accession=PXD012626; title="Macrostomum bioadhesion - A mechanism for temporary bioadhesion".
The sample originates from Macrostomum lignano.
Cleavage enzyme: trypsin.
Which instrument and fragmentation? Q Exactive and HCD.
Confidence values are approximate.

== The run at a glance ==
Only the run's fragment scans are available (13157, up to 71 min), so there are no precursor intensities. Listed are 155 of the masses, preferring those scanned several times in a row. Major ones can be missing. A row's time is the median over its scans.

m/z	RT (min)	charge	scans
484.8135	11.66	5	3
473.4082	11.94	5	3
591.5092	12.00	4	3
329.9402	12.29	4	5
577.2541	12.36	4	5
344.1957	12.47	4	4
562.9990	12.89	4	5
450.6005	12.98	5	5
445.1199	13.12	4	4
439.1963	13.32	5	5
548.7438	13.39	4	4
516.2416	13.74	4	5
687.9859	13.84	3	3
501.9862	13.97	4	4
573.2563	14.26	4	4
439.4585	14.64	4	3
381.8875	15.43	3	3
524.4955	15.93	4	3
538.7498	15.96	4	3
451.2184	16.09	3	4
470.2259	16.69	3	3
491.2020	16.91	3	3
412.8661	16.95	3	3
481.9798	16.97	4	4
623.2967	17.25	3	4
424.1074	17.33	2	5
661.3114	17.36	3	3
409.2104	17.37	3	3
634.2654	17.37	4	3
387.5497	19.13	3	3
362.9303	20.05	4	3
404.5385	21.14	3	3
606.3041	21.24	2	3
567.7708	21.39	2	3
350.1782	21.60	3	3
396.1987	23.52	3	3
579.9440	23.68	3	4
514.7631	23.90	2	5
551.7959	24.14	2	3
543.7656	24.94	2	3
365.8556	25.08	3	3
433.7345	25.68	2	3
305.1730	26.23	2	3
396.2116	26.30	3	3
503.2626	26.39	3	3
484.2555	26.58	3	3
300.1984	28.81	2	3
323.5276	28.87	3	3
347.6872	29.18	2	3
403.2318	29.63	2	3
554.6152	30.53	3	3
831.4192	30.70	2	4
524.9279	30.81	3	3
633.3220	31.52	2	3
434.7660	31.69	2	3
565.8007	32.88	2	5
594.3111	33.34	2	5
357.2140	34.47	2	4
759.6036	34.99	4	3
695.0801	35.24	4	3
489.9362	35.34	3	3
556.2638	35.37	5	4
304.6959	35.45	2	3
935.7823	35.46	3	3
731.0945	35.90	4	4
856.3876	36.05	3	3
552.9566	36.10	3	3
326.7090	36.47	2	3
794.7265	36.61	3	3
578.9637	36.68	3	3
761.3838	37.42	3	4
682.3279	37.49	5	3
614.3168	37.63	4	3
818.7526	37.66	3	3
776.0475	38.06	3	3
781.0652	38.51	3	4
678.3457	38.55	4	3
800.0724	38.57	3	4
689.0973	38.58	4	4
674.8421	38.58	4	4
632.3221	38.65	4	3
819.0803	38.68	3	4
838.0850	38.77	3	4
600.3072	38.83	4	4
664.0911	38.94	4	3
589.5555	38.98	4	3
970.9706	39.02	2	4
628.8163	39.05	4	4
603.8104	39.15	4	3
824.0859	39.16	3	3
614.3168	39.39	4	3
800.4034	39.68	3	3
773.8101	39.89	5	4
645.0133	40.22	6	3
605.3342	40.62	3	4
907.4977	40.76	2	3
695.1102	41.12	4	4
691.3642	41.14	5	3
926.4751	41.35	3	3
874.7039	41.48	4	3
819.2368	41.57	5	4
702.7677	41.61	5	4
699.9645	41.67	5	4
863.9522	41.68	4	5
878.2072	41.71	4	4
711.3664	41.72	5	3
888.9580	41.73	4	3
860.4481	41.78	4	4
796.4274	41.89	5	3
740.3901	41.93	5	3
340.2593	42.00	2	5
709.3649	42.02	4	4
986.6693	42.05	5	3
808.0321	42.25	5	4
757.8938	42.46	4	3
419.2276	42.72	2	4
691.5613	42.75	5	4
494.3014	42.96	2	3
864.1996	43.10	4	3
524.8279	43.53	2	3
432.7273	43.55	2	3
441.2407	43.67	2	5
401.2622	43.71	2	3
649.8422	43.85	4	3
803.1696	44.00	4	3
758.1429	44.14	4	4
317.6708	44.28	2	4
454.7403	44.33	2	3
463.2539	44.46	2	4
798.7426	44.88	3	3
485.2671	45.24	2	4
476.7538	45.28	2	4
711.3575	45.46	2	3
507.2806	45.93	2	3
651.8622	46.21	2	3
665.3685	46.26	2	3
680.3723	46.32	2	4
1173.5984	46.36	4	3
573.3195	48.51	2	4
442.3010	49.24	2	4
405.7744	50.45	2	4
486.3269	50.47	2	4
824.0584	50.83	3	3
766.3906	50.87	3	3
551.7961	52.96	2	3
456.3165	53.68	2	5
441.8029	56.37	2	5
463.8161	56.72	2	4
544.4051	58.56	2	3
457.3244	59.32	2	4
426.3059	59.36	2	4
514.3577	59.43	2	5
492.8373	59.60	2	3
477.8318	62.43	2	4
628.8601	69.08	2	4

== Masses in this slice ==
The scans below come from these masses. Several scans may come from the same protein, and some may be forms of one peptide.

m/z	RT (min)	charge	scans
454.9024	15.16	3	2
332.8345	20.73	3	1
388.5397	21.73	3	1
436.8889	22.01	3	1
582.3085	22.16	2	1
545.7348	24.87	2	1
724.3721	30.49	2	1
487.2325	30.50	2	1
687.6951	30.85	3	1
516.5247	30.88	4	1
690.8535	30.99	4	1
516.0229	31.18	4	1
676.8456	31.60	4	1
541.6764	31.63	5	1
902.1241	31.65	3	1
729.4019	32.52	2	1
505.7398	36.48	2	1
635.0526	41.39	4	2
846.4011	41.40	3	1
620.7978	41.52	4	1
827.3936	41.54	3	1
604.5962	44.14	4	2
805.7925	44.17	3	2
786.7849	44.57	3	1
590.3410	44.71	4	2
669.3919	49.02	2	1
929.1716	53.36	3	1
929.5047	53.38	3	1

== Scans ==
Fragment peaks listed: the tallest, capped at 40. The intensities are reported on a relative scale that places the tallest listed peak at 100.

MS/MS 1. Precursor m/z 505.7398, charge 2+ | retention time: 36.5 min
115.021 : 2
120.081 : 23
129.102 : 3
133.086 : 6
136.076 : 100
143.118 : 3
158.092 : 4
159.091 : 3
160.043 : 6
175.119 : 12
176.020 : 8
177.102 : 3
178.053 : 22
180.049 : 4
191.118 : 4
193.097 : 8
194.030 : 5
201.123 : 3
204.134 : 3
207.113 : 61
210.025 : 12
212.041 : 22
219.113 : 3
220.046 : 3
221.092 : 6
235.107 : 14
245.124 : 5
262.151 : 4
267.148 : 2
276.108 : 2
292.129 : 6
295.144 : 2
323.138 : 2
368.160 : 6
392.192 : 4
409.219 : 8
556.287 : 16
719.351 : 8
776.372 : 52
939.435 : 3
What each peak is: 175.119 -> y1+ +R, 262.151 -> y2+ +S, 409.219 -> y3+ +F, 556.287 -> y4+ +F, 719.351 -> y5+ +Y, 776.372 -> y6+ +G, 939.435 -> y7+ +Y, 235.107 -> b2+ +AY, 292.129 -> b3+ +G, 158.092 -> y1-NH3+, 245.124 -> y2-NH3+, 392.192 -> y3-NH3+, 207.113 -> a2+, 193.097 -> internal-YG-CO, 221.092 -> internal-YG, 267.148 -> internal-FF-CO, 295.144 -> internal-FF, 368.160 -> internal-GYF, 120.081 -> immonium F, 136.076 -> immonium Y
Leading candidate: AYGYFFSR (confidence 99%)

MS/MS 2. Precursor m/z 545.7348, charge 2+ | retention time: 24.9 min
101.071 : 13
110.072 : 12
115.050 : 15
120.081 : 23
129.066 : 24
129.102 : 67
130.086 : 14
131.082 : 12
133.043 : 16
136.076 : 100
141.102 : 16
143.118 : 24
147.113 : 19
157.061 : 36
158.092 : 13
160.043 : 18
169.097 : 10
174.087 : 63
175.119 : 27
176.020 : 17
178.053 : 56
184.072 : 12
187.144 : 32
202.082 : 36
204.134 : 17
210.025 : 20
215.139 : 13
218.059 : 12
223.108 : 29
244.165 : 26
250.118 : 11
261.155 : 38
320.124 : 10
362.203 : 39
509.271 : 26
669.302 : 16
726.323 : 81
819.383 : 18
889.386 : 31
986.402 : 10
What each peak is: 147.113 -> y1+ +K, 204.134 -> y2+ +G, 261.155 -> y3+ +G, 362.203 -> y4+ +T, 509.271 -> y5+ +F, 669.302 -> y6+ +C[Carbamidomethyl], 726.323 -> y7+ +G, 889.386 -> y8+ +Y, 202.082 -> b2+ +NS, 129.102 -> y1-H2O+, 130.086 -> y1-NH3+, 184.072 -> b2-H2O+, 174.087 -> a2+, 115.050 -> internal-GG, 218.059 -> internal-GC[Carbamidomethyl], 120.081 -> immonium F, 133.043 -> immonium C(cam), 136.076 -> immonium Y
Leading candidate: NSYGC[Carbamidomethyl]FTGGK (confidence 99%)

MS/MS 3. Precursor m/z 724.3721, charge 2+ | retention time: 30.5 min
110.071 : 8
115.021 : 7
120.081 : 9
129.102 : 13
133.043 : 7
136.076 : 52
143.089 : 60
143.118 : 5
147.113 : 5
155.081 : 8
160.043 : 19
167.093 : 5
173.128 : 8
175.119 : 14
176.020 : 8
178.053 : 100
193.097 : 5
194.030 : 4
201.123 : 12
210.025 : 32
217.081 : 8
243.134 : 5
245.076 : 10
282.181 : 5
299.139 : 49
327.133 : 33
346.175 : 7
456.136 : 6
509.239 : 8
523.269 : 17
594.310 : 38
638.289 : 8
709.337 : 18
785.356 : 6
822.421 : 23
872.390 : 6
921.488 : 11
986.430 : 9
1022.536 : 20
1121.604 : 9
What each peak is: 175.119 -> y1+ +R, 523.269 -> y4+ +PGH[Carbamidomethyl], 594.310 -> y5+ +A, 709.337 -> y6+ +D, 822.421 -> y7+ +I, 921.488 -> y8+ +V, 1121.604 -> y10+ +VT, 327.133 -> b2+ +YY, 509.239 -> b4-H2O+, 299.139 -> a2+, 155.081 -> internal-PG, 173.128 -> internal-VT-CO, 201.123 -> internal-VT, 110.071 -> immonium H, 136.076 -> immonium Y
Leading candidate: YYVTVIDAPGH[Carbamidomethyl]R (confidence 70%)

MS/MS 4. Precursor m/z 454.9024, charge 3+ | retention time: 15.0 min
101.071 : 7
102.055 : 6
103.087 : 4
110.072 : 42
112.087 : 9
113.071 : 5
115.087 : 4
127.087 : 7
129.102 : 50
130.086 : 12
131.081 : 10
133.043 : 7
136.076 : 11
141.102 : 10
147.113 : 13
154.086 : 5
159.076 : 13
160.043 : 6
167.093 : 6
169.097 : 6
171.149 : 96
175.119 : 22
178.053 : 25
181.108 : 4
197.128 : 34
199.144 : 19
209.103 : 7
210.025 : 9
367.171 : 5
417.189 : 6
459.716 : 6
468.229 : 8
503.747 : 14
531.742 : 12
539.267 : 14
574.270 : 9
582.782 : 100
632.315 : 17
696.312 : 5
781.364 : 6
What each peak is: none made
Leading candidate: unknown

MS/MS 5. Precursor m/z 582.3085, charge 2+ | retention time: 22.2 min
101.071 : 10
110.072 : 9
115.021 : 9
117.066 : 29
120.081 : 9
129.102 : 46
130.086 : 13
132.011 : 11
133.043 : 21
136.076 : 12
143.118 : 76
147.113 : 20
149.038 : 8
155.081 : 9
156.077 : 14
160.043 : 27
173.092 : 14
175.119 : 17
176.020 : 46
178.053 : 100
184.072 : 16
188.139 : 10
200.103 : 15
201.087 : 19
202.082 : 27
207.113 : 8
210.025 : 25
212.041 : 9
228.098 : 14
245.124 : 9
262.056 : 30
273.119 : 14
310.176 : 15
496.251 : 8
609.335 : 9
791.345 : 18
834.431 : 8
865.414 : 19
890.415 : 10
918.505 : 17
What each peak is: 147.113 -> y1+ +K, 310.176 -> y2+ +Y, 918.505 -> y8+, 129.102 -> y1-H2O+, 130.086 -> y1-NH3+, 228.098 -> b2-H2O+, 117.066 -> a1+, 110.072 -> immonium H, 136.076 -> immonium Y
Leading candidate: [Carbamidomethyl]-STSTGHLIYK (confidence 40%)

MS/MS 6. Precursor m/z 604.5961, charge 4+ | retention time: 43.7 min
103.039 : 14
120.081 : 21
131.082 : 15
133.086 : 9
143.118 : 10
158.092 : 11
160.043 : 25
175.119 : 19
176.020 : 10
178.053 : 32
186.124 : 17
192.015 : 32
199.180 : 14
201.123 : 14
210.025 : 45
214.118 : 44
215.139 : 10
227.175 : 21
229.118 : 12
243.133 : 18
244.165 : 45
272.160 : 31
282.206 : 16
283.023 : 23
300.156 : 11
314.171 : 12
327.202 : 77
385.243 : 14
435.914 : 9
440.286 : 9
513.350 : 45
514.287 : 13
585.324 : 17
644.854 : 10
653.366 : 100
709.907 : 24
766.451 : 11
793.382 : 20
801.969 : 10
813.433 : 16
What each peak is: 175.119 -> y1+ +R, 513.350 -> y4+ +KPL, 653.366 -> y11++, 435.914 -> y11+++, 709.907 -> y12++ +I, 766.451 -> y13++ +I, 801.969 -> y14++ +A, 272.160 -> b2+ +[Carbamidomethyl]-TL, 385.243 -> b3+ +I, 514.287 -> b4+ +E, 585.324 -> b5+ +A, 813.433 -> b7+ +LD, 158.092 -> y1-NH3+, 644.854 -> y11-NH3++, 131.082 -> a1+, 244.165 -> a2+, 199.180 -> internal-LI-CO, 201.123 -> internal-LD-CO, 215.139 -> internal-IE-CO, 227.175 -> internal-LI, 229.118 -> internal-LD, 243.133 -> internal-IE, 300.156 -> internal-ALD, 314.171 -> internal-IEA
Leading candidate: [Carbamidomethyl]-TLIEALDAIIPPERPTDKPLR (confidence 70%)

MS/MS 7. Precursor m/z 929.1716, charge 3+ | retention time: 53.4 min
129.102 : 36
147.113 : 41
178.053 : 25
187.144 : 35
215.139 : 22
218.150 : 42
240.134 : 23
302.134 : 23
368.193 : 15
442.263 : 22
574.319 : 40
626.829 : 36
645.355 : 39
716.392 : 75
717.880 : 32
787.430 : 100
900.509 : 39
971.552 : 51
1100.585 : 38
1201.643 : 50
What each peak is: 147.113 -> y1+ +K, 218.150 -> y2+ +A, 574.319 -> y5+ +DQL, 645.355 -> y6+ +A, 716.392 -> y7+ +A, 787.430 -> y8+ +A, 900.509 -> y9+ +L, 971.552 -> y10+ +A, 1100.585 -> y11+ +E, 1201.643 -> y12+ +T, 129.102 -> y1-H2O+, 442.263 -> y4-NH3+, 626.829 -> b13-H2O++, 187.144 -> internal-LT-CO, 215.139 -> internal-LT, 302.134 -> internal-TEA
Leading candidate: QSEADKLTIVGAGVTITEALAAADQLAK isolated at M+1 (confidence 90%)

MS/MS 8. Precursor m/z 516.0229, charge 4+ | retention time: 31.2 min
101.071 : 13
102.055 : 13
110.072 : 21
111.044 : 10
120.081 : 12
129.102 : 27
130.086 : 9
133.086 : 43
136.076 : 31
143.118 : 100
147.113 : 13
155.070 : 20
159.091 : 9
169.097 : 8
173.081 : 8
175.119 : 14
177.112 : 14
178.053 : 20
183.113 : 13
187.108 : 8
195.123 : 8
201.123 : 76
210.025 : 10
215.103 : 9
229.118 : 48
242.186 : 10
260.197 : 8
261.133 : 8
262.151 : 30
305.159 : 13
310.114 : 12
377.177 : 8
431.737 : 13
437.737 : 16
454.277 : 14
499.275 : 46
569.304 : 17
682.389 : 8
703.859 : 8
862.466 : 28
What each peak is: 147.113 -> y1+ +K, 260.197 -> y2+ +L, 454.277 -> y4+ +GH, 569.304 -> y5+ +N[Deamidated], 682.389 -> y6+ +L, 703.859 -> y12++, 229.118 -> b2+ +VE, 129.102 -> y1-H2O+, 130.086 -> y1-NH3+, 242.186 -> y2-H2O+, 201.123 -> a2+, 310.114 -> internal-N[Deamidated]GH, 101.071 -> immonium Q, 102.055 -> immonium E, 110.072 -> immonium H
Leading candidate: VEVDLVNRDPNQLN[Deamidated]GHLK (confidence 90%)

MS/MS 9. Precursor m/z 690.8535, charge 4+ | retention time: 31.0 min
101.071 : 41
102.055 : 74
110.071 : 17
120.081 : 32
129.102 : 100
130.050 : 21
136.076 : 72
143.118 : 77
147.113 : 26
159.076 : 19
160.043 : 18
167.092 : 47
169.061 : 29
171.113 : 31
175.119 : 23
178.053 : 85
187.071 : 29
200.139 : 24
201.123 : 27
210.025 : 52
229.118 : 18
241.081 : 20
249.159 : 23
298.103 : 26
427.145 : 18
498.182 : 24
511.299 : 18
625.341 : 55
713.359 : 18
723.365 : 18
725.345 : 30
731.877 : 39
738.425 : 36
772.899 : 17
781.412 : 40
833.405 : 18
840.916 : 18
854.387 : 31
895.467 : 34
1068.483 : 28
What each peak is: 147.113 -> y1+ +K, 511.299 -> y4+ +GH[Carbamidomethyl]L, 625.341 -> y5+ +N, 738.425 -> y6+ +L, 731.877 -> y12++, 781.412 -> y13++ +V, 895.467 -> y15++ +DL, 187.071 -> b2+ +EG, 129.102 -> y1-H2O+, 723.365 -> y12-NH3++, 772.899 -> y13-NH3++, 169.061 -> b2-H2O+, 298.103 -> b3-H2O+, 427.145 -> b4-H2O+, 498.182 -> b5-H2O+, 725.345 -> b7-H2O+, 854.387 -> b8-H2O+, 1068.483 -> b10-H2O+, 833.405 -> b15-H2O++, 102.055 -> a1+, 159.076 -> a2+, 200.139 -> internal-AK, 201.123 -> internal-VE-CO, 229.118 -> internal-VE, 101.071 -> immonium Q, 110.071 -> immonium H
Leading candidate: EGEEAKVEVDLVNRDPNQLNGH[Carbamidomethyl]LK (confidence 40%)

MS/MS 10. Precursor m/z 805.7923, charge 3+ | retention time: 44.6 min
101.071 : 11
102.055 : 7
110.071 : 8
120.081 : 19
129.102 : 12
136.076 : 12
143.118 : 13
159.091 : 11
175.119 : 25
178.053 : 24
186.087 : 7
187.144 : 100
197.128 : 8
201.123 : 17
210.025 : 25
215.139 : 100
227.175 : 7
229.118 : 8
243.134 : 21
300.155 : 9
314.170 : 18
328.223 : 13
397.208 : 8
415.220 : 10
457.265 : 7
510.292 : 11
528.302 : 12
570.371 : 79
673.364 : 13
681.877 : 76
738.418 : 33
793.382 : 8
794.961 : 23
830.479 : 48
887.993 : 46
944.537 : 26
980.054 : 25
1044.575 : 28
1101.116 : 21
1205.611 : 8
What each peak is: 175.119 -> y1+ +R, 570.371 -> y4+ +K[Carbamidomethyl]PL, 681.877 -> y11++, 738.418 -> y12++ +I, 794.961 -> y13++ +I, 830.479 -> y14++ +A, 887.993 -> y15++ +D, 944.537 -> y16++ +L, 980.054 -> y17++ +A, 1044.575 -> y18++ +E, 1101.116 -> y19++ +I, 215.139 -> b2+ +TL, 328.223 -> b3+ +I, 457.265 -> b4+ +E, 528.302 -> b5+ +A, 673.364 -> y11-NH3++, 197.128 -> b2-H2O+, 510.292 -> b5-H2O+, 187.144 -> a2+, 201.123 -> internal-LD-CO, 227.175 -> internal-LI, 229.118 -> internal-LD, 243.134 -> internal-IE, 300.155 -> internal-ALD, 314.170 -> internal-IEA, 102.055 -> immonium E
Leading candidate: TLIEALDAIIPPERPTDK[Carbamidomethyl]PLR (confidence 65%)

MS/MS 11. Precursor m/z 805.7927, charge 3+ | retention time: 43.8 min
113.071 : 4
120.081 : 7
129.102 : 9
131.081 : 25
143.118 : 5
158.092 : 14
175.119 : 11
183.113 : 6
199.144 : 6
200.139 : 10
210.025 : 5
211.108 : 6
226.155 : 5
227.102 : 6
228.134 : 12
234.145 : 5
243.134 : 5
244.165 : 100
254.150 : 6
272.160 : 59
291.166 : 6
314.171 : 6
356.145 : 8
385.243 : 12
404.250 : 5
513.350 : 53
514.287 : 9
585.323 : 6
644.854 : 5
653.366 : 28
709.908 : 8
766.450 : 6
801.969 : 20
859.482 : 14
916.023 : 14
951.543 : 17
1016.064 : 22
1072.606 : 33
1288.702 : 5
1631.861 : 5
What each peak is: 175.119 -> y1+ +R, 513.350 -> y4+ +KPL, 653.366 -> y11++, 709.908 -> y12++ +I, 766.450 -> y13++ +I, 801.969 -> y14++ +A, 859.482 -> y15++ +D, 916.023 -> y16++ +L, 951.543 -> y17++ +A, 1072.606 -> y19++ +IE, 272.160 -> b2+ +[Carbamidomethyl]-TL, 385.243 -> b3+ +I, 514.287 -> b4+ +E, 585.323 -> b5+ +A, 1016.064 -> b18++, 158.092 -> y1-NH3+, 1288.702 -> y11-NH3+, 644.854 -> y11-NH3++, 254.150 -> b2-H2O+, 131.081 -> a1+, 244.165 -> a2+, 226.155 -> internal-KP, 227.102 -> internal-PE, 243.134 -> internal-IE, 314.171 -> internal-IEA
Leading candidate: [Carbamidomethyl]-TLIEALDAIIPPERPTDKPLR (confidence 65%)

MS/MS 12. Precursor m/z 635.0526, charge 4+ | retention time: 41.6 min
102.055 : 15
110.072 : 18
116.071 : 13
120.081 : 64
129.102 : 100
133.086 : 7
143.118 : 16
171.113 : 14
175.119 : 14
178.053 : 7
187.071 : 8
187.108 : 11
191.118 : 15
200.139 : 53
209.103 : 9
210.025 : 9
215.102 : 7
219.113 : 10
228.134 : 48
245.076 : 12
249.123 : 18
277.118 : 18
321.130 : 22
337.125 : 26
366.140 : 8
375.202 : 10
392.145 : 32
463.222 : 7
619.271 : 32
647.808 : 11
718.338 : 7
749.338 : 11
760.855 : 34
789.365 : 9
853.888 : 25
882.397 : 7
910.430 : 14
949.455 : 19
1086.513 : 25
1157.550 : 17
What each peak is: 175.119 -> y1+ +R, 749.338 -> y5+, 949.455 -> y7+ +SI, 1086.513 -> y8+ +H, 1157.550 -> y9+ +A, 647.808 -> y10++ +H, 760.855 -> y12++ +PE, 853.888 -> y14++ +GE, 910.430 -> y15++ +L, 228.134 -> b2+ +[Carbamidomethyl]-VA, 375.202 -> b3+ +F, 619.271 -> b5+ +ED, 718.338 -> b6+ +V, 129.102 -> a1+, 200.139 -> a2+, 143.118 -> internal-LG-CO, 171.113 -> internal-LG, 187.071 -> internal-GE, 187.108 -> internal-DV-CO, 191.118 -> internal-AF-CO, 209.103 -> internal-HA, 215.102 -> internal-DV, 219.113 -> internal-AF, 245.076 -> internal-ED, 249.123 -> internal-FE-CO, 277.118 -> internal-FE, 392.145 -> internal-FED, 102.055 -> immonium E, 110.072 -> immonium H, 120.081 -> immonium F
Leading candidate: [Carbamidomethyl]-VAFEDVLGEPEHAHSIDC[Carbamidomethyl]LWR (confidence 60%)

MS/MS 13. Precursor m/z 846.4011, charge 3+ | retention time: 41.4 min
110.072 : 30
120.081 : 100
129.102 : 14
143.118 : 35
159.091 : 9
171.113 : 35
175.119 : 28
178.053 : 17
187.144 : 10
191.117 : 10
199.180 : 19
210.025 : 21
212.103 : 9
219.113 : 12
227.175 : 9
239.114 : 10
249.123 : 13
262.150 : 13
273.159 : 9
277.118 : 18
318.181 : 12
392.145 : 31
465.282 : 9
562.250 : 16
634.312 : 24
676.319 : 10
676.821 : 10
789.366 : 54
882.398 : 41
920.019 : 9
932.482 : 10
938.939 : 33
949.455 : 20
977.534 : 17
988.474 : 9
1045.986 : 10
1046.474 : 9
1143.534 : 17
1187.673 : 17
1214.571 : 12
What each peak is: 175.119 -> y1+ +R, 634.312 -> y4+ +C[Carbamidomethyl]LW, 949.455 -> y7+ +SID, 1143.534 -> y8+ +H[Carbamidomethyl], 1214.571 -> y9+ +A, 676.319 -> y10++ +H, 789.366 -> y12++ +PE, 882.398 -> y14++ +GE, 938.939 -> y15++ +L, 988.474 -> y16++ +V, 1045.986 -> y17++ +D, 171.113 -> b2+ +VA, 318.181 -> b3+ +F, 562.250 -> b5+ +ED, 143.118 -> a2+, 191.117 -> internal-AF-CO, 219.113 -> internal-AF, 249.123 -> internal-FE-CO, 277.118 -> internal-FE, 392.145 -> internal-FED, 110.072 -> immonium H, 120.081 -> immonium F, 159.091 -> immonium W, 676.821 -> y10++ isotope
Leading candidate: VAFEDVLGEPEHAH[Carbamidomethyl]SIDC[Carbamidomethyl]LWR (confidence 90%)

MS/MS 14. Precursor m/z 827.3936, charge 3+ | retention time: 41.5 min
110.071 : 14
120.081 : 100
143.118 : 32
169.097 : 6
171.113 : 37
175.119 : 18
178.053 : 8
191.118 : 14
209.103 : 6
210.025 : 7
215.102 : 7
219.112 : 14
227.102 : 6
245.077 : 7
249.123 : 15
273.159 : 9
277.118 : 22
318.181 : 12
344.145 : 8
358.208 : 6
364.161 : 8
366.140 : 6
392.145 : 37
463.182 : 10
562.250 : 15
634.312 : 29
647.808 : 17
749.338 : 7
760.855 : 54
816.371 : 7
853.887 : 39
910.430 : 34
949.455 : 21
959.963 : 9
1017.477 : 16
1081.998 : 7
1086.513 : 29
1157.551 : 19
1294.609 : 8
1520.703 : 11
Compared with scan 13, this peptide measures about 57.02 Da lighter. Shared peaks include that scan's b2+, b3+, b5+, y1+, y4+ and y7+. Moved by the same mass, divided by the ion's charge: scan 13's y8+ to 1086.513, y9+ to 1157.551, y10++ to 647.808, y12++ to 760.855, y14++ to 853.887.
What each peak is: 175.119 -> y1+ +R, 634.312 -> y4+ +C[Carbamidomethyl]LW, 749.338 -> y5+ +D, 949.455 -> y7+ +SI, 1086.513 -> y8+ +H, 1157.551 -> y9+ +A, 1294.609 -> y10+ +H, 647.808 -> y10++, 1520.703 -> y12+ +PE, 760.855 -> y12++, 853.887 -> y14++ +GE, 910.430 -> y15++ +L, 959.963 -> y16++ +V, 1017.477 -> y17++ +D, 1081.998 -> y18++ +E, 171.113 -> b2+ +VA, 318.181 -> b3+ +F, 562.250 -> b5+ +ED, 816.371 -> y13-H2O++, 143.118 -> a2+, 191.118 -> internal-AF-CO, 209.103 -> internal-HA, 215.102 -> internal-DV, 219.112 -> internal-AF, 227.102 -> internal-EP, 245.077 -> internal-ED, 249.123 -> internal-FE-CO, 277.118 -> internal-FE, 344.145 -> internal-EDV, 364.161 -> internal-PEH, 392.145 -> internal-FED, 463.182 -> internal-AFED, 110.071 -> immonium H, 120.081 -> immonium F
Leading candidate: VAFEDVLGEPEHAHSIDC[Carbamidomethyl]LWR (confidence 99%)

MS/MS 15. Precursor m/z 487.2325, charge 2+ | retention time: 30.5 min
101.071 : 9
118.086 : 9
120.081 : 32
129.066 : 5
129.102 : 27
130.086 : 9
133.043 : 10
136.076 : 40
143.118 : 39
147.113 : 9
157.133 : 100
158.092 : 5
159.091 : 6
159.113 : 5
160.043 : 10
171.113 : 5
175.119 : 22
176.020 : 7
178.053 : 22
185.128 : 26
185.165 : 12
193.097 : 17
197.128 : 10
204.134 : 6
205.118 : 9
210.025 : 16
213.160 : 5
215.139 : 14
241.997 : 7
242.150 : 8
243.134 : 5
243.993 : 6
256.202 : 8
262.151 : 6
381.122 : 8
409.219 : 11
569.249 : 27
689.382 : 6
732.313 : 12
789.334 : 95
What each peak is: 175.119 -> y1+ +R, 262.151 -> y2+ +S, 409.219 -> y3+ +F, 569.249 -> y4+ +C[Carbamidomethyl], 732.313 -> y5+ +Y, 789.334 -> y6+ +G, 185.128 -> b2+ +AL, 242.150 -> b3+ +G, 158.092 -> y1-NH3+, 157.133 -> a2+, 143.118 -> internal-LG-CO, 171.113 -> internal-LG, 381.122 -> internal-GYC[Carbamidomethyl], 120.081 -> immonium F, 133.043 -> immonium C(cam), 136.076 -> immonium Y
Leading candidate: ALGYC[Carbamidomethyl]FSR (confidence 99%)

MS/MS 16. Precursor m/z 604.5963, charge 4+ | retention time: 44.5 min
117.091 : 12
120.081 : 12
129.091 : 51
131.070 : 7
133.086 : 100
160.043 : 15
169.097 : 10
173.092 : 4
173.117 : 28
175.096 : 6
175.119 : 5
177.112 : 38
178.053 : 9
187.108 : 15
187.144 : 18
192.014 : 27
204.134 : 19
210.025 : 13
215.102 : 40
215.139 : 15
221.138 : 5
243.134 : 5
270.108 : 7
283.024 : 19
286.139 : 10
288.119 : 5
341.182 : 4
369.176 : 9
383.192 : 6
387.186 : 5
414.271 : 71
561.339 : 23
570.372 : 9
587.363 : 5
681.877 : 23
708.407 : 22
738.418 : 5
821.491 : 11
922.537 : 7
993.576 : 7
What each peak is: 175.119 -> y1+ +R, 570.372 -> y4+ +K[Carbamidomethyl]PL, 681.877 -> y11++, 738.418 -> y12++ +I, 215.139 -> b2+ +TL, 187.144 -> a2+
Leading candidate: TLIEALDAIIPPERPTDK[Carbamidomethyl]PLR (confidence 35%)

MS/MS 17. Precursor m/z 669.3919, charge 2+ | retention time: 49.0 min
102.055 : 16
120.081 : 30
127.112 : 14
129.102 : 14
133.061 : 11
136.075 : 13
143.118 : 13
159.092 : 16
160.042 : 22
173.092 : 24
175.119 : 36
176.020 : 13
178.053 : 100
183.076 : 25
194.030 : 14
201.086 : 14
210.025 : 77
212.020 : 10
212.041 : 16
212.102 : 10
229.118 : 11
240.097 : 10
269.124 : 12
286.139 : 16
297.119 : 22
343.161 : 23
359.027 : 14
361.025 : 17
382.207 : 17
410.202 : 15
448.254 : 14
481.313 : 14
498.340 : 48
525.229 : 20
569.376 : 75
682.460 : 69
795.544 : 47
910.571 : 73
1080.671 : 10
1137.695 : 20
What each peak is: 175.119 -> y1+ +R, 498.340 -> y4+ +PLL, 569.376 -> y5+ +A, 682.460 -> y6+ +L, 795.544 -> y7+ +L, 910.571 -> y8+ +D, 1080.671 -> y10+ +GL, 1137.695 -> y11+ +G, 201.086 -> b2+ +EA, 481.313 -> y4-NH3+, 183.076 -> b2-H2O+, 240.097 -> b3-H2O+, 297.119 -> b4-H2O+, 410.202 -> b5-H2O+, 525.229 -> b6-H2O+, 102.055 -> a1+, 173.092 -> a2+, 229.118 -> internal-LD, 286.139 -> internal-GLD, 343.161 -> internal-GGLD
Leading candidate: EAGGLDLLAPLLR (confidence 99%)

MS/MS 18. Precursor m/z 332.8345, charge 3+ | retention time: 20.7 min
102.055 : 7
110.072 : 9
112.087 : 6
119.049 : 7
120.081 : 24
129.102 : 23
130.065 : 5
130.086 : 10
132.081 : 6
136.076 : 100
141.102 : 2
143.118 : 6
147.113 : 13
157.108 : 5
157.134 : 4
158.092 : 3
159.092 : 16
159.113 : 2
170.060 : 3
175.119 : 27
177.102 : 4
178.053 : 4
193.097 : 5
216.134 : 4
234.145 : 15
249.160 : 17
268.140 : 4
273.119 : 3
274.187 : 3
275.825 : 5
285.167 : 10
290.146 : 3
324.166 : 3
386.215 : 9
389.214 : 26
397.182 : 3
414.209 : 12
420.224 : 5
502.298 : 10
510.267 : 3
What each peak is: none made
Leading candidate: unassigned

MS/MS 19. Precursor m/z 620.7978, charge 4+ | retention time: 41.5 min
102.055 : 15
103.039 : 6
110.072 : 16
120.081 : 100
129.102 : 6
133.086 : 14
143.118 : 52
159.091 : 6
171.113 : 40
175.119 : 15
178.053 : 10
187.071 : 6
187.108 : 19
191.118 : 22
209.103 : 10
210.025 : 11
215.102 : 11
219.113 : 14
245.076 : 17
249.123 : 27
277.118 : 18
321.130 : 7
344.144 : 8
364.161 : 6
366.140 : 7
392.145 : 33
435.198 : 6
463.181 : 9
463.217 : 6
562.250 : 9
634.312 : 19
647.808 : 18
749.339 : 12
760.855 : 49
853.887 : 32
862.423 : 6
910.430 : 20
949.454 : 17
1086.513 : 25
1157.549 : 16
Same neutral mass as scan 14, at another charge and at about the same time. Shared peaks include scan 14's y5+, y7+, y8+, y9+, y10++, y12++, y14++ and y15++.
What each peak is: 175.119 -> y1+ +R, 634.312 -> y4+ +C[Carbamidomethyl]LW, 749.339 -> y5+ +D, 862.423 -> y6+ +I, 949.454 -> y7+ +S, 1086.513 -> y8+ +H, 1157.549 -> y9+ +A, 647.808 -> y10++ +H, 760.855 -> y12++ +PE, 853.887 -> y14++ +GE, 910.430 -> y15++ +L, 171.113 -> b2+ +VA, 562.250 -> b5+ +FED, 143.118 -> a2+, 187.071 -> internal-GE, 187.108 -> internal-DV-CO, 191.118 -> internal-AF-CO, 209.103 -> internal-HA, 215.102 -> internal-DV, 219.113 -> internal-AF, 245.076 -> internal-ED, 249.123 -> internal-FE-CO, 277.118 -> internal-FE, 344.144 -> internal-EDV, 364.161 -> internal-PEH, 392.145 -> internal-FED, 435.198 -> internal-PEHA, 463.181 -> internal-AFED, 102.055 -> immonium E, 110.072 -> immonium H, 120.081 -> immonium F, 159.091 -> immonium W
Leading candidate: VAFEDVLGEPEHAHSIDC[Carbamidomethyl]LWR (confidence 99%)

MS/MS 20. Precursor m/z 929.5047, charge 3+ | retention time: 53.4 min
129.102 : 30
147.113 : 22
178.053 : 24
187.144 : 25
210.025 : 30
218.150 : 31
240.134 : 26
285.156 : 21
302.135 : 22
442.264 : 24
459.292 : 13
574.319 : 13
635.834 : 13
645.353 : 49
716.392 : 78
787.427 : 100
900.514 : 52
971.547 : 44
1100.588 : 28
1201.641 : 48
What each peak is: 147.113 -> y1+ +K, 218.150 -> y2+ +A, 459.292 -> y4+ +QL, 574.319 -> y5+ +D, 645.353 -> y6+ +A, 716.392 -> y7+ +A, 787.427 -> y8+ +A, 900.514 -> y9+ +L, 971.547 -> y10+ +A, 1100.588 -> y11+ +E, 1201.641 -> y12+ +T, 635.834 -> b13++, 129.102 -> y1-H2O+, 442.264 -> y4-NH3+, 285.156 -> internal-VGAG, 302.135 -> internal-TEA
Leading candidate: QSEADKLTIVGAGVTITEALAAADQLAK isolated at M+2 (confidence 90%)

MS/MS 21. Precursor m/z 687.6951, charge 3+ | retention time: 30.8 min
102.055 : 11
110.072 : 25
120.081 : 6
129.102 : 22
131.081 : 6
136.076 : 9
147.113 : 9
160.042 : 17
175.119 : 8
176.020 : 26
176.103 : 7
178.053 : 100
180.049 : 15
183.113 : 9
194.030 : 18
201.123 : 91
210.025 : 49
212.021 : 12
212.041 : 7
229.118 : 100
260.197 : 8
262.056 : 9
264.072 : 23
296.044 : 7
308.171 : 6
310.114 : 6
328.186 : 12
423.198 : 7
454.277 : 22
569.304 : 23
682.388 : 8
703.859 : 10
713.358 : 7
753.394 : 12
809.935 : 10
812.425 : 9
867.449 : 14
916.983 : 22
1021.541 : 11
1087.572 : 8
Same neutral mass as scan 8, in a different charge state and at about the same time. Shared peaks include scan 8's b2+, y1+, y2+, y4+, y5+, y6+ and y12++.
What each peak is: 147.113 -> y1+ +K, 260.197 -> y2+ +L, 454.277 -> y4+ +GH, 569.304 -> y5+ +N[Deamidated], 682.388 -> y6+ +L, 1021.541 -> y9+ +PNQ, 703.859 -> y12++ +NRD, 753.394 -> y13++ +V, 809.935 -> y14++ +L, 867.449 -> y15++ +D, 916.983 -> y16++ +V, 229.118 -> b2+ +VE, 328.186 -> b3+ +V, 129.102 -> y1-H2O+, 201.123 -> a2+, 308.171 -> internal-GHL, 310.114 -> internal-N[Deamidated]GH, 423.198 -> internal-LN[Deamidated]GH, 102.055 -> immonium E, 110.072 -> immonium H
Leading candidate: VEVDLVNRDPNQLN[Deamidated]GHLK (confidence 99%)

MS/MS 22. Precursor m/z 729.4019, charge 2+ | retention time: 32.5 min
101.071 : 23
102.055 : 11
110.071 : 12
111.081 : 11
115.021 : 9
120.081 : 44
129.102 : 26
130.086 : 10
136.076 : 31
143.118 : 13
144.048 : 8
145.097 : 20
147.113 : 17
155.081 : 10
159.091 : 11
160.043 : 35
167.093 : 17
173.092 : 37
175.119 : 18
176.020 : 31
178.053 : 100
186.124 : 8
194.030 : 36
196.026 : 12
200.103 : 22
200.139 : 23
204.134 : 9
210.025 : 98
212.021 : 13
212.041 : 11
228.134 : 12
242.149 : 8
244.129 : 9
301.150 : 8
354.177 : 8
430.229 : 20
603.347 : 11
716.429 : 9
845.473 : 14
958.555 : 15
What each peak is: 147.113 -> y1+ +K, 603.347 -> y5+, 716.429 -> y6+ +L, 845.473 -> y7+ +E, 958.555 -> y8+ +L, 173.092 -> b2+ +TA, 244.129 -> b3+ +A, 301.150 -> b4+ +G, 129.102 -> y1-H2O+, 130.086 -> y1-NH3+, 155.081 -> b2-H2O+, 354.177 -> b5-H2O+, 145.097 -> a2+, 101.071 -> immonium Q, 102.055 -> immonium E
Leading candidate: TAAGAQLELSQLQK (confidence 99%)

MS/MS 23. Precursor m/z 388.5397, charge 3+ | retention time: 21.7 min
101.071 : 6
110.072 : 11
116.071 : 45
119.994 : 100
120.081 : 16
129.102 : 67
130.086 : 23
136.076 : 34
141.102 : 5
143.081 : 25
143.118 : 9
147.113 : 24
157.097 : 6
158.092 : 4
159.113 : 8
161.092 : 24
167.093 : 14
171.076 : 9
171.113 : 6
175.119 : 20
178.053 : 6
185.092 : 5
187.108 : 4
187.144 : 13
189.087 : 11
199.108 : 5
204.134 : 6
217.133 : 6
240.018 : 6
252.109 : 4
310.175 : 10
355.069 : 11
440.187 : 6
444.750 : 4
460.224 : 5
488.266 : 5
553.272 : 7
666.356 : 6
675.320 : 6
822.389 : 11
What each peak is: 147.113 -> y1+ +K, 310.175 -> y2+ +Y, 444.750 -> y7++, 488.266 -> y8++ +S, 189.087 -> b2+ +ST, 129.102 -> y1-H2O+, 130.086 -> y1-NH3+, 171.076 -> b2-H2O+, 161.092 -> a2+, 440.187 -> internal-STGH[Carbamidomethyl], 110.072 -> immonium H, 136.076 -> immonium Y
Leading candidate: STSTGH[Carbamidomethyl]LIYK (confidence 35%)

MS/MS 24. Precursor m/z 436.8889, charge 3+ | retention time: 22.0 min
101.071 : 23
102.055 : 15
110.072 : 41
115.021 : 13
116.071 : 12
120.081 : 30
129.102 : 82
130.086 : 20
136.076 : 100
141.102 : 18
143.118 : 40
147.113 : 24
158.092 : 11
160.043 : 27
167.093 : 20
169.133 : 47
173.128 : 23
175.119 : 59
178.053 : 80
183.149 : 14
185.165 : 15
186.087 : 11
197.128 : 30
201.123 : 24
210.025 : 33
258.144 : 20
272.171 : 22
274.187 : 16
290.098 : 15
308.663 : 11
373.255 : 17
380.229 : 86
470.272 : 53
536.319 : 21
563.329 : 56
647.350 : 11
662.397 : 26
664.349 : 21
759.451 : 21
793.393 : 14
What each peak is: 175.119 -> y1+ +R, 272.171 -> y2+ +P, 470.272 -> y4+ +PT, 664.349 -> y6+ +GH, 793.393 -> y7+ +E, 201.123 -> b2+ +IS, 158.092 -> y1-NH3+, 173.128 -> a2+, 290.098 -> internal-SSD, 102.055 -> immonium E, 110.072 -> immonium H
Leading candidate: ISSDLEGHPTPR (confidence 99%)

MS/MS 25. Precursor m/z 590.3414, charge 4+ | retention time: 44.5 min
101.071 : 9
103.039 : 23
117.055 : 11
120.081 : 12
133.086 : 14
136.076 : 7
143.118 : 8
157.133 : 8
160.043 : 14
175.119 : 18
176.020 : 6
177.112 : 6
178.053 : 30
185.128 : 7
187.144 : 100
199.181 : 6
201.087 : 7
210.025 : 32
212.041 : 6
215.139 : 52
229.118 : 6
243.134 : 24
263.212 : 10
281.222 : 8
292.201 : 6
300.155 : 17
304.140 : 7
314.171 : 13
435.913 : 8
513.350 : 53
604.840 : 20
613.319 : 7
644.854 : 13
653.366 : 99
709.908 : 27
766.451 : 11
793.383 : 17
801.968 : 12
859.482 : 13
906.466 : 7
What each peak is: 175.119 -> y1+ +R, 513.350 -> y4+ +KPL, 604.840 -> y10++, 653.366 -> y11++ +P, 435.913 -> y11+++, 709.908 -> y12++ +I, 766.451 -> y13++ +I, 801.968 -> y14++ +A, 859.482 -> y15++ +D, 215.139 -> b2+ +TL, 644.854 -> y11-NH3++, 187.144 -> a2+, 157.133 -> internal-AL-CO, 185.128 -> internal-AL, 201.087 -> internal-EA, 229.118 -> internal-LD, 243.134 -> internal-IE, 300.155 -> internal-ALD, 314.171 -> internal-IEA
Leading candidate: TLIEALDAIIPPERPTDKPLR (confidence 90%)

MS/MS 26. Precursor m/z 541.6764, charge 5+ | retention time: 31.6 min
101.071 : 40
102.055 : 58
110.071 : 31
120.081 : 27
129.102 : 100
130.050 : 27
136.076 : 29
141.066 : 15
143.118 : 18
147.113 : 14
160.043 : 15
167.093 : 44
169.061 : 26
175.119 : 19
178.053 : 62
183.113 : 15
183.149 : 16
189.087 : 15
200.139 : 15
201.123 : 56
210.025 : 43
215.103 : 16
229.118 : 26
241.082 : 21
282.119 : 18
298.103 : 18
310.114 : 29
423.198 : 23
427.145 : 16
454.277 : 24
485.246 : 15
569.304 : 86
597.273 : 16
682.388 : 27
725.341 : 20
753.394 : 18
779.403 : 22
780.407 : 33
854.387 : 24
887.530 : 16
Relative to scan 21, this peptide measures about 643.28 Da heavier. The peaks in common include scan 21's y1+, y4+, y5+, y6+ and y13++.
What each peak is: 147.113 -> y1+ +K, 454.277 -> y4+ +GHL, 569.304 -> y5+ +N[Deamidated], 682.388 -> y6+ +L, 753.394 -> y13++, 129.102 -> y1-H2O+, 169.061 -> b2-H2O+, 298.103 -> b3-H2O+, 427.145 -> b4-H2O+, 725.341 -> b7-H2O+, 854.387 -> b8-H2O+, 102.055 -> a1+, 310.114 -> internal-N[Deamidated]GH, 423.198 -> internal-LN[Deamidated]GH, 485.246 -> internal-VNRD, 101.071 -> immonium Q, 110.071 -> immonium H
Leading candidate: EGEEAKVEVDLVNRDPNQLN[Deamidated]GHLK (confidence 60%)

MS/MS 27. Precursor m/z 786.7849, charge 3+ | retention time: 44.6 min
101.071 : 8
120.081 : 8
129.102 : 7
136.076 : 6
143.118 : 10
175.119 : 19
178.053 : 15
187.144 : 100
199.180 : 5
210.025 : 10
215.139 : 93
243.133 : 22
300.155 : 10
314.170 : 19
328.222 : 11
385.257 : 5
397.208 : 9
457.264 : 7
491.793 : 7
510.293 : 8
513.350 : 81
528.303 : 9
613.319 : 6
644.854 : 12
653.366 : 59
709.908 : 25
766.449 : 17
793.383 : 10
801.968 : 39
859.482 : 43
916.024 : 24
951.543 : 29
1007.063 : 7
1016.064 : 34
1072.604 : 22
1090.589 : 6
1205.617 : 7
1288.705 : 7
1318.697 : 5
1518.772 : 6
The same neutral mass as scan 25, at another charge and at about the same time. Recurring here: that scan's b2+, y1+, y4+, y11++, y12++, y13++, y14++ and y15++.
What each peak is: 175.119 -> y1+ +R, 385.257 -> y3+ +PL, 513.350 -> y4+ +K, 491.793 -> y8++, 653.366 -> y11++ +PPE, 709.908 -> y12++ +I, 766.449 -> y13++ +I, 801.968 -> y14++ +A, 859.482 -> y15++ +D, 916.024 -> y16++ +L, 951.543 -> y17++ +A, 1016.064 -> y18++ +E, 1072.604 -> y19++ +I, 215.139 -> b2+ +TL, 328.222 -> b3+ +I, 457.264 -> b4+ +E, 528.303 -> b5+ +A, 1288.705 -> y11-NH3+, 644.854 -> y11-NH3++, 1007.063 -> y18-H2O++, 510.293 -> b5-H2O+, 187.144 -> a2+, 243.133 -> internal-IE, 300.155 -> internal-ALD, 314.170 -> internal-IEA
Leading candidate: TLIEALDAIIPPERPTDKPLR (confidence 99%)

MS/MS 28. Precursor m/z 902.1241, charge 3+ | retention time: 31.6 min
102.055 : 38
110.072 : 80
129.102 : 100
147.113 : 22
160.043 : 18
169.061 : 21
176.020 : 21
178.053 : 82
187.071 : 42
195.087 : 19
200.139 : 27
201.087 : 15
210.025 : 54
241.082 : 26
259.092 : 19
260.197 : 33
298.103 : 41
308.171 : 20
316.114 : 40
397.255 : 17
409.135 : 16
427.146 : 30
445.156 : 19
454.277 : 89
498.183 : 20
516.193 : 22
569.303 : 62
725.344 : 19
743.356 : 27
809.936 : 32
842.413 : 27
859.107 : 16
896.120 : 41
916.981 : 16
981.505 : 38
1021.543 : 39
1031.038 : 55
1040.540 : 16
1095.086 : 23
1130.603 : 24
Relative to scan 21, this peptide measures about 643.29 Da heavier. The peaks in common include that scan's y1+, y2+, y4+, y5+, y9+, y14++ and y16++.
What each peak is: 147.113 -> y1+ +K, 260.197 -> y2+ +L, 397.255 -> y3+ +H, 454.277 -> y4+ +G, 569.303 -> y5+ +N[Deamidated], 1021.543 -> y9+, 809.936 -> y14++, 916.981 -> y16++ +VD, 981.505 -> y17++ +E, 1031.038 -> y18++ +V, 1095.086 -> y19++ +K, 1130.603 -> y20++ +A, 859.107 -> y23+++ +GEE, 187.071 -> b2+ +EG, 316.114 -> b3+ +E, 445.156 -> b4+ +E, 516.193 -> b5+ +A, 743.356 -> b7+ +KV, 842.413 -> b15++, 129.102 -> y1-H2O+, 169.061 -> b2-H2O+, 298.103 -> b3-H2O+, 427.146 -> b4-H2O+, 498.183 -> b5-H2O+, 725.344 -> b7-H2O+, 102.055 -> a1+, 896.120 -> precursor-H2O+++, 195.087 -> internal-GH, 200.139 -> internal-AK, 201.087 -> internal-EA, 241.082 -> internal-EE-H2O, 259.092 -> internal-EE, 308.171 -> internal-GHL, 110.072 -> immonium H
Leading candidate: EGEEAKVEVDLVNRDPNQLN[Deamidated]GHLK (confidence 95%)

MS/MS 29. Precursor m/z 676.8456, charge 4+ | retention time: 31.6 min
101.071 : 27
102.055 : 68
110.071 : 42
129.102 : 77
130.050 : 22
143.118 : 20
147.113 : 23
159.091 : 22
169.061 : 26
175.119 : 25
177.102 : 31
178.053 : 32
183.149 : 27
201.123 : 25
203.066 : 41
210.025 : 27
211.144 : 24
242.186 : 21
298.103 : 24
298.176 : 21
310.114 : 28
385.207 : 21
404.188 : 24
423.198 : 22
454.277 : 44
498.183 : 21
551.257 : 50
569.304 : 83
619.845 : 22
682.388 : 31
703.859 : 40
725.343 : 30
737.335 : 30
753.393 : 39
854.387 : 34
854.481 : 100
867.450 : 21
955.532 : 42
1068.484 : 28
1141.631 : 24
The same neutral mass as scan 28, in a different charge state and at about the same time. Recurring here: scan 28's y1+, y4+ and y5+.
What each peak is: 147.113 -> y1+ +K, 454.277 -> y4+ +GHL, 569.304 -> y5+ +N[Deamidated], 682.388 -> y6+ +L, 703.859 -> y12++, 753.393 -> y13++ +V, 867.450 -> y15++ +DL, 129.102 -> y1-H2O+, 242.186 -> y2-H2O+, 169.061 -> b2-H2O+, 298.103 -> b3-H2O+, 498.183 -> b5-H2O+, 725.343 -> b7-H2O+, 854.387 -> b8-H2O+, 1068.484 -> b10-H2O+, 102.055 -> a1+, 310.114 -> internal-N[Deamidated]GH, 423.198 -> internal-LN[Deamidated]GH, 101.071 -> immonium Q, 110.071 -> immonium H
Leading candidate: EGEEAKVEVDLVNRDPNQLN[Deamidated]GHLK (confidence 90%)

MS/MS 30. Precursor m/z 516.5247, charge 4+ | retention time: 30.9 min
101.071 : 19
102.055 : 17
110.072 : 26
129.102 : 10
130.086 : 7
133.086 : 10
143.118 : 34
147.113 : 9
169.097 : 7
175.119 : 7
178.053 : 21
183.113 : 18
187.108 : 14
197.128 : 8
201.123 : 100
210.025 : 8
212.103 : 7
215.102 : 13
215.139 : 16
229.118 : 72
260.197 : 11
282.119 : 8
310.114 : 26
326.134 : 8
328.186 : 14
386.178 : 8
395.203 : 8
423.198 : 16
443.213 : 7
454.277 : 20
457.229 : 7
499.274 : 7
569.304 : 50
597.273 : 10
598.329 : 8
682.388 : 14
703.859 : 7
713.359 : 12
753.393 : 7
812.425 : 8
What each peak is: 147.113 -> y1+ +K, 260.197 -> y2+ +L, 454.277 -> y4+ +GH, 569.304 -> y5+ +N[Deamidated], 682.388 -> y6+ +L, 703.859 -> y12++, 753.393 -> y13++ +V, 229.118 -> b2+ +VE, 328.186 -> b3+ +V, 443.213 -> b4+ +D, 129.102 -> y1-H2O+, 130.086 -> y1-NH3+, 201.123 -> a2+, 187.108 -> internal-VD-CO, 212.103 -> internal-PN, 215.102 -> internal-VD, 310.114 -> internal-N[Deamidated]GH, 386.178 -> internal-NRD, 423.198 -> internal-LN[Deamidated]GH, 457.229 -> internal-EVDL, 101.071 -> immonium Q, 102.055 -> immonium E, 110.072 -> immonium H
Leading candidate: VEVDLVNRDPNQLN[Deamidated]GHLK isolated at M+2 (confidence 80%)

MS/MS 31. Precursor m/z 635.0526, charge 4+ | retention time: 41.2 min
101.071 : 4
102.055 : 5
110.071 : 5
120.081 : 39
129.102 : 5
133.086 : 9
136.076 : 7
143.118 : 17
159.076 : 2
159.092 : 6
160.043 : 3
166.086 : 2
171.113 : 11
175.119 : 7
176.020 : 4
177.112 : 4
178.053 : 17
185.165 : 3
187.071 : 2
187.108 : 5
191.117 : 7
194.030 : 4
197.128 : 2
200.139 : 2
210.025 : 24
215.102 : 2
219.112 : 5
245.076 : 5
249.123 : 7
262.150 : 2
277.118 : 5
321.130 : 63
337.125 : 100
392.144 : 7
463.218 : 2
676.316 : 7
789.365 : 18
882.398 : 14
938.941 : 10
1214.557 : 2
What each peak is: 175.119 -> y1+ +R, 676.316 -> y10++, 789.365 -> y12++ +PE, 882.398 -> y14++ +GE, 938.941 -> y15++ +L, 171.113 -> b2+ +VA, 143.118 -> a2+, 392.144 -> internal-FED, 102.055 -> immonium E, 110.071 -> immonium H, 120.081 -> immonium F, 159.092 -> immonium W
Leading candidate: VAFEDVLGEPEHAH[Carbamidomethyl]SIDC[Carbamidomethyl]LWR (confidence 25%); alternatively VAFEDVLGEPEH[Carbamidomethyl]AHSIDC[Carbamidomethyl]LWR (confidence 5%)
The site of the modification is ambiguous.

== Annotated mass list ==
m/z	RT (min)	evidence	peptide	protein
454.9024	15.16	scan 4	unknown	-
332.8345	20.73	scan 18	unknown	-
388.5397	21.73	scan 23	STSTGH[Carbamidomethyl]LIYK (only a guess)	Elongation factor 1-alpha (A0A1I8GGZ6), if the peptide is right
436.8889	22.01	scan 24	ISSDLEGHPTPR	transketolase (A0A267FS13)
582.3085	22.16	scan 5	[Carbamidomethyl]-STSTGHLIYK (only a guess)	Elongation factor 1-alpha (A0A1I8GGZ6), if the peptide is right
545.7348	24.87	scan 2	NSYGC[Carbamidomethyl]FTGGK	Poly [ADP-ribose] polymerase (A0A1I8JBI9)
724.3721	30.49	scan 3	YYVTVIDAPGH[Carbamidomethyl]R (uncertain)	Elongation factor 1-alpha (A0A1I8GGZ6), if the peptide is right
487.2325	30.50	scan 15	ALGYC[Carbamidomethyl]FSR	a variant or close relative of Poly [ADP-ribose] polymerase (A0A1I8JBI9)
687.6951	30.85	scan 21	VEVDLVNRDPNQLN[Deamidated]GHLK	Poly [ADP-ribose] polymerase (A0A1I8JBI9)
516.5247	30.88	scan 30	VEVDLVNRDPNQLN[Deamidated]GHLK isolated at M+2 (uncertain)	Poly [ADP-ribose] polymerase (A0A1I8JBI9), if the peptide is right
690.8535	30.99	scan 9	EGEEAKVEVDLVNRDPNQLNGH[Carbamidomethyl]LK (only a guess)	Poly [ADP-ribose] polymerase (A0A1I8JBI9), if the peptide is right
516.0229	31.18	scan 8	VEVDLVNRDPNQLN[Deamidated]GHLK	Poly [ADP-ribose] polymerase (A0A1I8JBI9)
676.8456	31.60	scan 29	EGEEAKVEVDLVNRDPNQLN[Deamidated]GHLK	Poly [ADP-ribose] polymerase (A0A1I8JBI9)
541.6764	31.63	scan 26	EGEEAKVEVDLVNRDPNQLN[Deamidated]GHLK (uncertain)	Poly [ADP-ribose] polymerase (A0A1I8JBI9), if the peptide is right
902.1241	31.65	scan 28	EGEEAKVEVDLVNRDPNQLN[Deamidated]GHLK	Poly [ADP-ribose] polymerase (A0A1I8JBI9)
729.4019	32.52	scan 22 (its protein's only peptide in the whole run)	TAAGAQLELSQLQK	Uncharacterized protein (A0A267EIM4) (rests on one peptide)
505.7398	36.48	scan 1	AYGYFFSR	Poly [ADP-ribose] polymerase (A0A1I8JBI9)
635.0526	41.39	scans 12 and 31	[Carbamidomethyl]-VAFEDVLGEPEHAHSIDC[Carbamidomethyl]LWR (uncertain)	Poly [ADP-ribose] polymerase (A0A1I8JBI9), if the peptide is right
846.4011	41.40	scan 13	VAFEDVLGEPEHAH[Carbamidomethyl]SIDC[Carbamidomethyl]LWR	Poly [ADP-ribose] polymerase (A0A1I8JBI9)
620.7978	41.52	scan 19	VAFEDVLGEPEHAHSIDC[Carbamidomethyl]LWR	Poly [ADP-ribose] polymerase (A0A1I8JBI9)
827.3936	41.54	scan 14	VAFEDVLGEPEHAHSIDC[Carbamidomethyl]LWR	Poly [ADP-ribose] polymerase (A0A1I8JBI9)
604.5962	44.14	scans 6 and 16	[Carbamidomethyl]-TLIEALDAIIPPERPTDKPLR (uncertain)	Elongation factor 1-alpha (A0A1I8GGZ6), if the peptide is right
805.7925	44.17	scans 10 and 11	TLIEALDAIIPPERPTDK[Carbamidomethyl]PLR (uncertain)	Elongation factor 1-alpha (A0A1I8GGZ6), if the peptide is right
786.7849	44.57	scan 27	TLIEALDAIIPPERPTDKPLR	Elongation factor 1-alpha (A0A1I8GGZ6)
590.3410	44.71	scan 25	TLIEALDAIIPPERPTDKPLR	Elongation factor 1-alpha (A0A1I8GGZ6)
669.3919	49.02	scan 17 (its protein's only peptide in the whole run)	EAGGLDLLAPLLR	EDR1/CTR1/ARMC3-like peptidase-like domain-containing protein (A0A267DZF0) (rests on one peptide)
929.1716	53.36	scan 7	QSEADKLTIVGAGVTITEALAAADQLAK isolated at M+1	transketolase (A0A267FS13)
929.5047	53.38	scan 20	QSEADKLTIVGAGVTITEALAAADQLAK isolated at M+2	transketolase (A0A267FS13)

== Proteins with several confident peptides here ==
- Scans 1, 2, 8, 13, 14, 15, 19, 21, 28 and 29: 6 peptides of Poly [ADP-ribose] polymerase (A0A1I8JBI9) or of its close relatives. Scans 9, 12, 26, 30 and 31 may belong here too.
- Scans 7, 20 and 24: 2 peptides of transketolase (BOX15_Mlig009967g1, A0A267FS13). These scans cover residues 59-70 and 461-488 of its 582 residues.